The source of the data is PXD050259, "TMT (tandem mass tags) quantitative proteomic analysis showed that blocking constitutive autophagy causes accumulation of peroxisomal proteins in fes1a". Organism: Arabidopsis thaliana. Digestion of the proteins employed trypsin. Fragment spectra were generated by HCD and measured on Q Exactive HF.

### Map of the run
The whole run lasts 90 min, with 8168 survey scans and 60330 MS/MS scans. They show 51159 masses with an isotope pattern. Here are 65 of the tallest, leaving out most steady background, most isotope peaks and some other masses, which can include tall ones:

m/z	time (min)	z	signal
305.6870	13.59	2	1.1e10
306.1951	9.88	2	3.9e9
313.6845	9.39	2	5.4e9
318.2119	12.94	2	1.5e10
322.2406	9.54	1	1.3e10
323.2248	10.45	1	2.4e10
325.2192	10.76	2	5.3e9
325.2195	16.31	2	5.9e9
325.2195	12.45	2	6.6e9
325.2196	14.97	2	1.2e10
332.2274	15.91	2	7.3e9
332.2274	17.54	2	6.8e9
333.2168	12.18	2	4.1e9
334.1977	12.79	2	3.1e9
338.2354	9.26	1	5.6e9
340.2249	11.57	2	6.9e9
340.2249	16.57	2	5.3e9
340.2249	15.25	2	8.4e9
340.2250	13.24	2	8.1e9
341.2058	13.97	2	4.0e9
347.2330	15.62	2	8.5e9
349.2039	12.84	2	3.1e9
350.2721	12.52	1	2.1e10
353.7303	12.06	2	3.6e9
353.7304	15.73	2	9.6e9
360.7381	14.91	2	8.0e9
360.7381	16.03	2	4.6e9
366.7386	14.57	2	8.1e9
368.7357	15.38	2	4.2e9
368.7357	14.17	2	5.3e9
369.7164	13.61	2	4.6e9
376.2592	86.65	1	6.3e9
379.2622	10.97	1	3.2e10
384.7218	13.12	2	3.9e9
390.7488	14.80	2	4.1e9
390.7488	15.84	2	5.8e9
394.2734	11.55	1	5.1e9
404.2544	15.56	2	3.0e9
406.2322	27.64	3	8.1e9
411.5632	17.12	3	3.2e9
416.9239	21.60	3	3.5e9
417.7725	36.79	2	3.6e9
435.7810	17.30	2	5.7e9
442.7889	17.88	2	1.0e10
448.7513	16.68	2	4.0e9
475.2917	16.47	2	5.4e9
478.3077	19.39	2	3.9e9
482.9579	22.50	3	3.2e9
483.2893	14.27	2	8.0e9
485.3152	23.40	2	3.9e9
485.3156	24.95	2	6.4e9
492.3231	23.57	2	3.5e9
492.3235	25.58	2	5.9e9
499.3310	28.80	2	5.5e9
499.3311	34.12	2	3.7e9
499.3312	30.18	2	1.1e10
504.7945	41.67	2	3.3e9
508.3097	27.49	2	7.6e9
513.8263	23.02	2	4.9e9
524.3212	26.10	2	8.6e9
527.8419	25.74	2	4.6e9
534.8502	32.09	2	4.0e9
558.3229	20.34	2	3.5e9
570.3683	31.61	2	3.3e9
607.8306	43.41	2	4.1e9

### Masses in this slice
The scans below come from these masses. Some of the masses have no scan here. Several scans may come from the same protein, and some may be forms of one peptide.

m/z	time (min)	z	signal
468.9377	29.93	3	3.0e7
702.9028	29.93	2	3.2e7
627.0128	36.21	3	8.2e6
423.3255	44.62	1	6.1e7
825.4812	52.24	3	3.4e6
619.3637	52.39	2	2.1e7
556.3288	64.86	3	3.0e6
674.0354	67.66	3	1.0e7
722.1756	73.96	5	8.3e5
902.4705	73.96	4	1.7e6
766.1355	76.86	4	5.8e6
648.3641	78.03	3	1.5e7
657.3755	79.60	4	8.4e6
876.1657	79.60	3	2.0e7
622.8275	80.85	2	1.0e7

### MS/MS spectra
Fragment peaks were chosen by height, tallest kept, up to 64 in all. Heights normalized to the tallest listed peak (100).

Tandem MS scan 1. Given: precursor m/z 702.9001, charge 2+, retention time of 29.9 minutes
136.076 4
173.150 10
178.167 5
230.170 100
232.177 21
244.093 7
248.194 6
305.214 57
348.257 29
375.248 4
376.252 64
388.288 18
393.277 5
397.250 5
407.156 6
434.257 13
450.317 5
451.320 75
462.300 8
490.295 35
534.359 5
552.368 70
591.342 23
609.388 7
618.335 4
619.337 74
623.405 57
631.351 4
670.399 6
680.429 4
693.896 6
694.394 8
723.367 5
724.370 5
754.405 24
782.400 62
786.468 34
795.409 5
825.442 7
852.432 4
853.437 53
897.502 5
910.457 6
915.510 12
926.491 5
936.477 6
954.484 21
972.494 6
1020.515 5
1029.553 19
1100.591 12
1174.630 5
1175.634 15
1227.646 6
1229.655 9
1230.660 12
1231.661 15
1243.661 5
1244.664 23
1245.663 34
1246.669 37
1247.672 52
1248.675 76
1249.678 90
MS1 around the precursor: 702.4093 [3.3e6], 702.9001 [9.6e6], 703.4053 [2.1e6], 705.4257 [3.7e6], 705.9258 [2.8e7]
Suggested sequence: [TMTpro]-ANEYATK[TMTpro] (very high, 99%)
Annotated peaks: 451.320 y1, 619.337 b3, 552.368 y2, 376.252 b1, 782.400 b4, 305.214 tag ion, 623.405 y3, 853.437 b5, 490.295 b2, 786.468 y4, 348.257 a1, 754.405 a4, 591.342 a3, 954.484 b6, 1029.553 y6, 915.510 y5, 694.394 precursor-NH3^2, 462.300 a2, 825.442 a5, 244.093 int NE, 693.896 precursor-H2O^2, 407.156 int NEY, 936.477 b6-H2O, 534.359 y2-H2O, 926.491 a6, 897.502 y5-H2O, 136.076 imm. Y

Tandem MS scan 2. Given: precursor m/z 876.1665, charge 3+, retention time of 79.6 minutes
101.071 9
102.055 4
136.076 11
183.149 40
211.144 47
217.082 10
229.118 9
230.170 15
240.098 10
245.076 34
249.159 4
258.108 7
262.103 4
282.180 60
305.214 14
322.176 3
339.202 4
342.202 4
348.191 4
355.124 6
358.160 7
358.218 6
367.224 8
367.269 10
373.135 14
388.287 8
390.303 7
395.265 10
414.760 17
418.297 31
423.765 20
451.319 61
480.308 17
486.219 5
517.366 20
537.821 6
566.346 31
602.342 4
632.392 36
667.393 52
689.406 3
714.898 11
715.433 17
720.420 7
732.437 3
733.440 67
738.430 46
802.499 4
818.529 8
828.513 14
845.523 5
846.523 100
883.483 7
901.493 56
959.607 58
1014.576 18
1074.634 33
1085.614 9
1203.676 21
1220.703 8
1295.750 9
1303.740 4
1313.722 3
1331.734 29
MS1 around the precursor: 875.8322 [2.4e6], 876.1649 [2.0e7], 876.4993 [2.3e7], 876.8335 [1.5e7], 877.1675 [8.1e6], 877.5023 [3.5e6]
Suggested sequence: [TMTpro]-IVDTLIDEQPLAIYATDK[TMTpro] (very high, 99%)
Annotated peaks: 846.523 b5, 733.440 b4, 451.319 y1, 282.180 int PLA, 959.607 b6, 901.493 y5, 667.393 y3, 211.144 int PL, 738.430 y4, 183.149 int PL-CO, 632.392 b3, 245.076 int DE, 1074.634 b7, 566.346 y2, 418.297 b1, 1331.734 b9, 1203.676 b8, 517.366 b2, 1014.576 y6, 715.433 b4-H2O, 305.214 tag ion, 373.135 int DEQ, 828.513 b5-H2O, 136.076 imm. Y, 217.082 int DT, 240.098 int EQ-H2O, 395.265 int PLAI, 229.118 int ID, 1295.750 y9, 1085.614 y7, 101.071 imm. Q, 818.529 a5, 358.160 int IDE, 720.420 y4-H2O, 390.303 a1, 883.483 y5-H2O, 258.108 int EQ, 355.124 int DEQ-H2O, 486.219 int IDEQ, 342.202 int LID, 339.202 int QPL, 1303.740 a9, 102.055 imm. E, 348.191 int AIY, 1313.722 b9-H2O

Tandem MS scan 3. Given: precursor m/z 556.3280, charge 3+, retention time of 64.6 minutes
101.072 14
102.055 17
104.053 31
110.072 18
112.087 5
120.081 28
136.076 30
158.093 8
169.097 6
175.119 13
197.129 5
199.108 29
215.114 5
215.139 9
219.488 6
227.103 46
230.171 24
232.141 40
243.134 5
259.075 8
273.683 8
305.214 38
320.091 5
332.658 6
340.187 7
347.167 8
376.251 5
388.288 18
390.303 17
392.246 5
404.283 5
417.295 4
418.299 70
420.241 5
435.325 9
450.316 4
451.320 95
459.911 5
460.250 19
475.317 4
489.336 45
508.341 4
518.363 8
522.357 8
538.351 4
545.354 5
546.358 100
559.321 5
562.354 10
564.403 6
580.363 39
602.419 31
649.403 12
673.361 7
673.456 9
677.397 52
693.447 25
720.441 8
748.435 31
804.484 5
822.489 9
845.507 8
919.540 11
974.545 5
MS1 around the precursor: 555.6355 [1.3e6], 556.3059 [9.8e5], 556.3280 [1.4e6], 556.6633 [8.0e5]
Suggested sequence: [TMTpro]-LQMAPELEK[TMTpro] (very high, 99%)
Annotated peaks: 546.358 b2, 451.320 y1, 418.299 b1, 677.397 b3, 227.103 int PE, 580.363 y2, 305.214 tag ion, 748.435 b4, 104.053 imm. M, 199.108 int PE-CO, 693.447 y3, 102.055 imm. E, 390.303 a1, 101.072 imm. Q, 649.403 a3, 919.540 y5, 562.354 y2-H2O, 822.489 y4, 215.139 int EL-CO, 518.363 a2, 720.441 a4, 340.187 int PEL, 169.097 int AP, 804.484 y4-H2O, 243.134 int EL

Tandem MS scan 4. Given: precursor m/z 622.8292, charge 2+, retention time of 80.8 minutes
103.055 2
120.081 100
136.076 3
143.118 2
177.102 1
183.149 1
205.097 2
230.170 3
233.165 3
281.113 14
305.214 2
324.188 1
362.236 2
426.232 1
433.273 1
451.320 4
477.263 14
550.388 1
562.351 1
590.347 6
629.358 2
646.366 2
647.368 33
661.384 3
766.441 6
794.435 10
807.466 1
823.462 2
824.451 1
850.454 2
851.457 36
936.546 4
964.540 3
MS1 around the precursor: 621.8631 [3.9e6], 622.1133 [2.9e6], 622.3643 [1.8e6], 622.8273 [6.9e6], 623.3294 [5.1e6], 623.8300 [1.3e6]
Suggested sequence: [TMTpro]-GDLGFGLFD (very high, 99%)
Annotated peaks: 120.081 imm. F, 851.457 b6, 647.368 b4, 477.263 b2, 281.113 y2, 794.435 b5, 590.347 b3, 766.441 a5, 936.546 a7, 964.540 b7, 205.097 int GF, 305.214 tag ion, 362.236 b1, 823.462 a6, 629.358 b4-H2O, 562.351 a3, 177.102 int GF-CO

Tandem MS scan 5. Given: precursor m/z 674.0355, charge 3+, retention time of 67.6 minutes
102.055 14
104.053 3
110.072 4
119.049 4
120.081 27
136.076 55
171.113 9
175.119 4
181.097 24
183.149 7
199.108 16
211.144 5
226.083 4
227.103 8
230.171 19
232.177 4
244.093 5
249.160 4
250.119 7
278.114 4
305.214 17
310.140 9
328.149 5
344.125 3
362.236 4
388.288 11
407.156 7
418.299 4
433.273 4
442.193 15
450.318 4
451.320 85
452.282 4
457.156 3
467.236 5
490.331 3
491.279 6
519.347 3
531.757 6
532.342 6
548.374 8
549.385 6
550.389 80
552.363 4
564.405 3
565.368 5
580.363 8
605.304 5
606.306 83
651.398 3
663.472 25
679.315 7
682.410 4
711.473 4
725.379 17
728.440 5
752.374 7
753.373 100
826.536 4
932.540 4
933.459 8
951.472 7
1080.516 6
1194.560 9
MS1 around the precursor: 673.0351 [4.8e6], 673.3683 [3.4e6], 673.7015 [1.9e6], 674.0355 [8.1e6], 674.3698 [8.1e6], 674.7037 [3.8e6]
Suggested sequence: [TMTpro]-GEDFPTENYIVK[TMTpro] (very high, 99%)
Annotated peaks: 753.373 b4, 451.320 y1, 606.306 b3, 550.389 y2, 136.076 imm. Y, 120.081 imm. F, 663.472 y3, 181.097 int PT-H2O, 305.214 tag ion, 725.379 a4, 199.108 int PT, 442.193 int PTEN, 102.055 imm. E, 310.140 int PTE-H2O, 171.113 int PT-CO, 1194.560 b8, 933.459 b6-H2O, 951.472 b6, 407.156 int ENY, 250.119 int NY-CO, 1080.516 b7, 491.279 b2, 244.093 int EN, 328.149 int PTE, 278.114 int NY, 226.083 int EN-H2O, 826.536 y4, 362.236 b1

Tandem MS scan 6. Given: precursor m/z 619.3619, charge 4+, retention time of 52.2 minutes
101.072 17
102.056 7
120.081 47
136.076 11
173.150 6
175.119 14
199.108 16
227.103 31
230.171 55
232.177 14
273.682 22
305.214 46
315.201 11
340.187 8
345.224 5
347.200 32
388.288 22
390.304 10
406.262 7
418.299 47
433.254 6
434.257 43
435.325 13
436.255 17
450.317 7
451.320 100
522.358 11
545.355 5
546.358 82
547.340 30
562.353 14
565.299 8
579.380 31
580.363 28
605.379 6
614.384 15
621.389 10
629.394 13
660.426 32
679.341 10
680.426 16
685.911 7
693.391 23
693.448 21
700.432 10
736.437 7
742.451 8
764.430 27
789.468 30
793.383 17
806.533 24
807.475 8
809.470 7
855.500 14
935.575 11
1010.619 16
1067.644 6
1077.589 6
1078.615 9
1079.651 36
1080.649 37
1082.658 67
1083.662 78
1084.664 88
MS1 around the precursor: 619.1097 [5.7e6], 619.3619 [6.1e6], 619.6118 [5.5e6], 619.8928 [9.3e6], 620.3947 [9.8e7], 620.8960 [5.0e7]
Suggested sequence: [TMTpro]-LQM[Oxidation]APELEK[TMTpro]ETGAK[TMTpro] picked at isotope +1 (very high, 99%)
Annotated peaks: 451.320 y1, 546.358 b2, 418.299 b1, 305.214 tag ion, 579.380 y3, 764.430 b4, 693.391 b3, 101.072 imm. Q, 680.426 y4, 562.353 y3-NH3, 855.500 y10^2, 629.394 b3-CH4SO, 522.358 y2, 700.432 b4-CH4SO, 621.389 y6^2, 390.304 a1, 340.187 int PEL, 742.451 y8^2, 685.911 y7^2, 809.470 y5, 736.437 a4, 102.056 imm. E

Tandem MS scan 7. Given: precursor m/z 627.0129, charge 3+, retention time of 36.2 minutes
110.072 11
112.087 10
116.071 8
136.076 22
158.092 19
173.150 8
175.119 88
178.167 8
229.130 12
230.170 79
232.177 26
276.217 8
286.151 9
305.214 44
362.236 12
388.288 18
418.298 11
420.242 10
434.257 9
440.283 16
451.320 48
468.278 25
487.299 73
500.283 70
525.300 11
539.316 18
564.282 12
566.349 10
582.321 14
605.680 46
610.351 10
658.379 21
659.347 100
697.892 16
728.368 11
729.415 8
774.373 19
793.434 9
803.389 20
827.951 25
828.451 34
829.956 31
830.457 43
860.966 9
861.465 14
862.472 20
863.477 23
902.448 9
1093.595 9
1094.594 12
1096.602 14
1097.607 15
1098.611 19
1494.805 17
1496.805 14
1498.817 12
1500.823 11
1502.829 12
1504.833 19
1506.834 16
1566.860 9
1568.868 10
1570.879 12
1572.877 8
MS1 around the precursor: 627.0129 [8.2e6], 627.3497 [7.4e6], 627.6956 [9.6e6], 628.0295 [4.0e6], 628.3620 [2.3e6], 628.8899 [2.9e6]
Suggested sequence: [TMTpro]-YAAGTK[TMTpro]DM[Oxidation]LER (very high, 99%)
Annotated peaks: 175.119 y1, 500.283 y4-CH4SO, 605.680 precursor-CH4SO^3, 305.214 tag ion, 468.278 b1, 136.076 imm. Y, 658.379 b7^2, 158.092 y1-NH3, 539.316 b2, 440.283 a1, 1094.594 y6-NH3, 564.282 y4, 112.087 imm. R-NH3, 610.351 b3, 286.151 y2-H2O, 1093.595 y6-H2O

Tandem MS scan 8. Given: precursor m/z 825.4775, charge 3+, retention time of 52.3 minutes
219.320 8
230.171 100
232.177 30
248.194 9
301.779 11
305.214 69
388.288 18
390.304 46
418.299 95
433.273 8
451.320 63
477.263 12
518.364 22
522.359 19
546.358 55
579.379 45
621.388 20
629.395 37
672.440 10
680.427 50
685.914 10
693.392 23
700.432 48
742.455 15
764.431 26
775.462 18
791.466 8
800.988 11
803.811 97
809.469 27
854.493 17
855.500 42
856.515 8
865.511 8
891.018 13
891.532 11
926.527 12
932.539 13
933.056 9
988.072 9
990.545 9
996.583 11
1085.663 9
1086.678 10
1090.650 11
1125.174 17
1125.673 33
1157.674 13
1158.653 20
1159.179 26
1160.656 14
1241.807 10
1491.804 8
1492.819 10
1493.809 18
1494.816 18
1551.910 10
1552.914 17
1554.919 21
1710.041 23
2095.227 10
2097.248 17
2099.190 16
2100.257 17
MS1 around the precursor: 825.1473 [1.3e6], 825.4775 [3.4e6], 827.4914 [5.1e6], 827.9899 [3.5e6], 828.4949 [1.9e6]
Suggested sequence: [TMTpro]-LQM[Oxidation]APELEK[TMTpro]ETGAK[TMTpro] picked at isotope +1 (very high, 99%)
Annotated peaks: 803.811 precursor-CH4SO^3, 418.299 b1, 305.214 tag ion, 451.320 y1, 546.358 b2, 680.427 y4, 700.432 b4-CH4SO, 390.304 a1, 579.379 y3, 855.500 y10^2, 629.395 b3-CH4SO, 809.469 y5, 764.431 b4, 693.392 b3, 518.364 a2, 621.388 y6^2, 522.359 y2, 742.455 y8^2, 891.018 y11^2, 926.527 b6-CH4SO, 685.914 y7^2, 791.466 y5-H2O

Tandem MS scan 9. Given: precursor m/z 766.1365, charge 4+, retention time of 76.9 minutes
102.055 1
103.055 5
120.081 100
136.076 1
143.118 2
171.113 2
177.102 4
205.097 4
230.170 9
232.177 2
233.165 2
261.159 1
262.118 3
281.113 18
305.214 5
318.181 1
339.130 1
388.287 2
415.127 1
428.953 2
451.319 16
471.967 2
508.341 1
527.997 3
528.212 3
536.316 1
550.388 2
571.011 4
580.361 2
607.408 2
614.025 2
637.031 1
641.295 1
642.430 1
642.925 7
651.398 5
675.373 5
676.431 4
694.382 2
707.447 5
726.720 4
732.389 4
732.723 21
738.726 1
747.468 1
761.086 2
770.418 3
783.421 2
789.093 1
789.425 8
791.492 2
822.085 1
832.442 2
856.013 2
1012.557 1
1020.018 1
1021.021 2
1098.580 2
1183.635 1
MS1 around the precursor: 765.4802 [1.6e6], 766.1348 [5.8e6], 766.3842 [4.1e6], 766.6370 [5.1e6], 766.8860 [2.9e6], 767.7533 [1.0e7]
Suggested sequence: [TMTpro]-K[TMTpro]K[TMTpro]DEPAEES[Phospho]DGDLGFGLFD (high, 95%)
Annotated peaks: 120.081 imm. F, 281.113 y2, 642.925 b3^2, 707.447 b4^2, 305.214 tag ion, 571.011 b7^3, 177.102 int GF-CO, 205.097 int GF, 527.997 b6^3, 262.118 int GFG, 143.118 int LG-CO, 1098.580 b12-H3PO4^2, 233.165 int LF-CO, 856.013 b7^2, 471.967 b4^3, 614.025 b8^3, 428.953 b3^3, 791.492 b6^2, 171.113 int LG, 318.181 int LGF, 822.085 b14^3, 261.159 int LF, 1183.635 b14-H3PO4^2, 1012.557 b10-H3PO4^2, 102.055 imm. E

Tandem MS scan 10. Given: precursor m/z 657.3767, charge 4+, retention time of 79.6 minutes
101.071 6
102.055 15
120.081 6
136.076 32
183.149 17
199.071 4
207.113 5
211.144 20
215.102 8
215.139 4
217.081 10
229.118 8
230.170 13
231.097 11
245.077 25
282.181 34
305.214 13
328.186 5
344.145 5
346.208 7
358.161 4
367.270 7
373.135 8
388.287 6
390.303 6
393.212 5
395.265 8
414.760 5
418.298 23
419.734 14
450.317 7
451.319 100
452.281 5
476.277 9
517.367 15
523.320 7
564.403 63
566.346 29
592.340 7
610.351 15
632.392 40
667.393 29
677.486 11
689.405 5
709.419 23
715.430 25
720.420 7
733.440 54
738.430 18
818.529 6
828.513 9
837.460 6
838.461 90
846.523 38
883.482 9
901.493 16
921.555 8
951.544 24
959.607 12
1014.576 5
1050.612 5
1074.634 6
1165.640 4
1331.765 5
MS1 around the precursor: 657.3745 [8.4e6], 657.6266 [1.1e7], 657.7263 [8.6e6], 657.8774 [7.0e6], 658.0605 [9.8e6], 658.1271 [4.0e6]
Same neutral mass as scan 2, in a different charge state and at about the same time. The peaks in common include that scan's b6, b7, y1, y2, y3, y4, y5 and y6.
Suggested sequence: [TMTpro]-IVDTLIDEQPLAIYATDK[TMTpro] (very high, 99%)
Annotated peaks: 451.319 y1, 733.440 b4, 632.392 b3, 846.523 b5, 282.181 int PLA, 136.076 imm. Y, 566.346 y2, 667.393 y3, 245.077 int DE, 715.430 b4-H2O, 418.298 b1, 211.144 int PL, 738.430 y4, 183.149 int PL-CO, 901.493 y5, 102.055 imm. E, 517.367 b2, 305.214 tag ion, 959.607 b6, 217.081 int DT, 828.513 b5-H2O, 883.482 y5-H2O, 229.118 int ID, 215.102 int VD, 373.135 int DEQ, 395.265 int PLAI, 720.420 y4-H2O, 390.303 a1, 101.071 imm. Q, 1074.634 b7, 818.529 a5, 1014.576 y6, 215.139 int TL, 358.161 int IDE, 199.071 int DT-H2O

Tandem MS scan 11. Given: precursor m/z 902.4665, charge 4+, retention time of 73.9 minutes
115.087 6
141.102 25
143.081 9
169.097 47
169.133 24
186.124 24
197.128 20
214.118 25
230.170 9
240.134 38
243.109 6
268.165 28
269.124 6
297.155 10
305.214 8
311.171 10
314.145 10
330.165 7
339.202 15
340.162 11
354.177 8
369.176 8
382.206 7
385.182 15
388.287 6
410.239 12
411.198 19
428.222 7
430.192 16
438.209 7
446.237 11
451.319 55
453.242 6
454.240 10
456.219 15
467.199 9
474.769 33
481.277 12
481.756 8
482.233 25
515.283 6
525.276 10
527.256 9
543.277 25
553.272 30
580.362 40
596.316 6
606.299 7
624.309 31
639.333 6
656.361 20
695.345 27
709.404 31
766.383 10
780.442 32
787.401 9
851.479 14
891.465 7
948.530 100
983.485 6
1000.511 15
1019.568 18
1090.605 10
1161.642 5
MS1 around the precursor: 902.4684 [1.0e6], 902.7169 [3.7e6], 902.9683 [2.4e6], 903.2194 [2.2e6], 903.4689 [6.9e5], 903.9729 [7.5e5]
Suggested sequence: NVTDLIMNVGAGGGGGAPVAAAAPAAGGGAAAAPAAEEK[TMTpro] (high, 90%)
Annotated peaks: 948.530 y6, 451.319 y1, 169.097 int AP, 580.362 y2, 240.134 int AAP, 474.769 y6^2, 780.442 y4, 709.404 y3, 268.165 int APV, 543.277 b5, 214.118 b2, 141.102 int AP-CO, 169.133 int PV-CO, 186.124 a2, 656.361 b6, 197.128 int PV, 411.198 int PAAGGG, 1019.568 y7, 430.192 b4, 339.202 int APVA, 1000.511 b9, 851.479 y5, 410.239 int PVAAA, 481.277 int PVAAAA, 1090.605 y8, 297.155 b3-H2O, 311.171 int AAAP, 787.401 b7, 143.081 int AA, 305.214 tag ion, 369.176 int PAAE, 354.177 int PAAGG, 330.165 int TDL, 515.283 a5, 115.087 int AA-CO, 243.109 int GAGG, 983.485 b9-NH3, 639.333 b6-NH3, 1161.642 y9

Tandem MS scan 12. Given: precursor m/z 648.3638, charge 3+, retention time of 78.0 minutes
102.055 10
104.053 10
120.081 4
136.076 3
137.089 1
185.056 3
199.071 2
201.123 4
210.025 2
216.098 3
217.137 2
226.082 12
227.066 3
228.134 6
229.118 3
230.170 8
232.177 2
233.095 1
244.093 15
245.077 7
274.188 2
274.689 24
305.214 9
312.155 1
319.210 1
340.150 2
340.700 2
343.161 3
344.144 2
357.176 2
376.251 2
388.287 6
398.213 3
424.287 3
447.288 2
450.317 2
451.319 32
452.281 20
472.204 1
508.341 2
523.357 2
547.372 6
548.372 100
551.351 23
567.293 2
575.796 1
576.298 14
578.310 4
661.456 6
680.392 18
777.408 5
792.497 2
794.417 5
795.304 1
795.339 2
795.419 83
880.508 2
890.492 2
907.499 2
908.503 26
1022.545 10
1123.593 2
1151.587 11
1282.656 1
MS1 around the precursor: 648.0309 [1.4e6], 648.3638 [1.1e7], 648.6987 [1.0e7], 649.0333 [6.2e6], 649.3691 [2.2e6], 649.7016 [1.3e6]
Suggested sequence: [TMTpro]-FVEDLNEMLPK[TMTpro] (very high, 99%)
Annotated peaks: 548.372 y2, 795.419 b4, 451.319 y1, 908.503 b5, 274.689 y2^2, 551.351 b2, 452.281 b1, 680.392 b3, 244.093 int NE, 226.082 int NE-H2O, 1151.587 b7, 102.055 imm. E, 1022.545 b6, 104.053 imm. M, 305.214 tag ion, 245.077 int ED, 228.134 int LN, 661.456 y3, 777.408 b4-H2O, 120.081 imm. F, 201.123 int VE-CO, 229.118 int VE, 216.098 int NE-CO, 227.066 int ED-H2O, 424.287 a1, 343.161 int DLN, 344.144 int VED, 880.508 a5, 1123.593 a7, 523.357 a2, 357.176 int LNE, 792.497 y4, 890.492 b5-H2O, 472.204 int EDLN

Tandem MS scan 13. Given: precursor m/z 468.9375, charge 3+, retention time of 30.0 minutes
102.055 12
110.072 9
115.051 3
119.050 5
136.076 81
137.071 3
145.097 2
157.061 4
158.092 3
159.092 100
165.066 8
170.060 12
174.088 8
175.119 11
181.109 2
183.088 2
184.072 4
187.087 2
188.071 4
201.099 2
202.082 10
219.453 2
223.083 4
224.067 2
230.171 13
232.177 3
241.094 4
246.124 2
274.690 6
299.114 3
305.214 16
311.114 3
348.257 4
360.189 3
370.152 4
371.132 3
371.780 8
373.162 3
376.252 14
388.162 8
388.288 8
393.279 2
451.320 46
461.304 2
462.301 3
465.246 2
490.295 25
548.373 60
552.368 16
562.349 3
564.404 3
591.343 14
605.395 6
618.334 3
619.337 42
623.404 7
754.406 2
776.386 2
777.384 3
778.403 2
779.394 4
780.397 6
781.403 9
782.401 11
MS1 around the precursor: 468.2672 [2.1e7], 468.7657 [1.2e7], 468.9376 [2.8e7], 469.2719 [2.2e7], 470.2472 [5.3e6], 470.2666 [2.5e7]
Same neutral mass as scan 1, in a different charge state and at about the same time. The peaks in common include that scan's b1, b2, b3, b4, y1, y2 and y3.
Suggested sequence: [TMTpro]-ANEYATK[TMTpro] (very high, 99%)
Annotated peaks: 136.076 imm. Y, 451.320 y1, 619.337 b3, 490.295 b2, 305.214 tag ion, 552.368 y2, 376.252 b1, 591.343 a3, 102.055 imm. E, 782.401 b4, 623.404 y3, 605.395 y3-H2O, 348.257 a1, 462.301 a2, 754.406 a4

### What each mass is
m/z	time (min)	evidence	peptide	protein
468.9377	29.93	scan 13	[TMTpro]-ANEYATK[TMTpro]	FDH1
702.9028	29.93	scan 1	[TMTpro]-ANEYATK[TMTpro]	FDH1
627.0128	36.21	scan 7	[TMTpro]-YAAGTK[TMTpro]DM[Oxidation]LER	FDH1
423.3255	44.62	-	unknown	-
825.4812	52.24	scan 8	[TMTpro]-LQM[Oxidation]APELEK[TMTpro]ETGAK[TMTpro] picked at isotope +1	FDH1
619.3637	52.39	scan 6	[TMTpro]-LQM[Oxidation]APELEK[TMTpro]ETGAK[TMTpro] picked at isotope +1	FDH1
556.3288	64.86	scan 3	[TMTpro]-LQMAPELEK[TMTpro]	FDH1
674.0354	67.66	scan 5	[TMTpro]-GEDFPTENYIVK[TMTpro]	FDH1
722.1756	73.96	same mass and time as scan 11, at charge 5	NVTDLIMNVGAGGGGGAPVAAAAPAAGGGAAAAPAAEEK[TMTpro]	RPP1A
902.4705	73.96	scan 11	NVTDLIMNVGAGGGGGAPVAAAAPAAGGGAAAAPAAEEK[TMTpro]	RPP1A
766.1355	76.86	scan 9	[TMTpro]-K[TMTpro]K[TMTpro]DEPAEES[Phospho]DGDLGFGLFD	RPP1A (or a close relative)
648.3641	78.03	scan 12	[TMTpro]-FVEDLNEMLPK[TMTpro]	FDH1
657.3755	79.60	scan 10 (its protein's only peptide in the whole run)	[TMTpro]-IVDTLIDEQPLAIYATDK[TMTpro]	FLA1 (rests on one peptide)
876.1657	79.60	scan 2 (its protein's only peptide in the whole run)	[TMTpro]-IVDTLIDEQPLAIYATDK[TMTpro]	FLA1 (rests on one peptide)
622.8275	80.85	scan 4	[TMTpro]-GDLGFGLFD	RPP1A (or a close relative)

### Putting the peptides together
- Scans 1, 3, 5, 6, 7, 8, 12 and 13: 6 peptides of Formate dehydrogenase, chloroplastic/mitochondrial (FDH1, Q9S7E4). These scans cover residues 45-51, 229-253, 350-360 and 364-375 of its 384 residues.
- Scans 4, 9 and 11: 3 peptides of Large ribosomal subunit protein P1w (RPP1A, Q8LCW9). These scans cover residues 55-112 of its 112 residues. 2 of the peptides could also come from a close relative.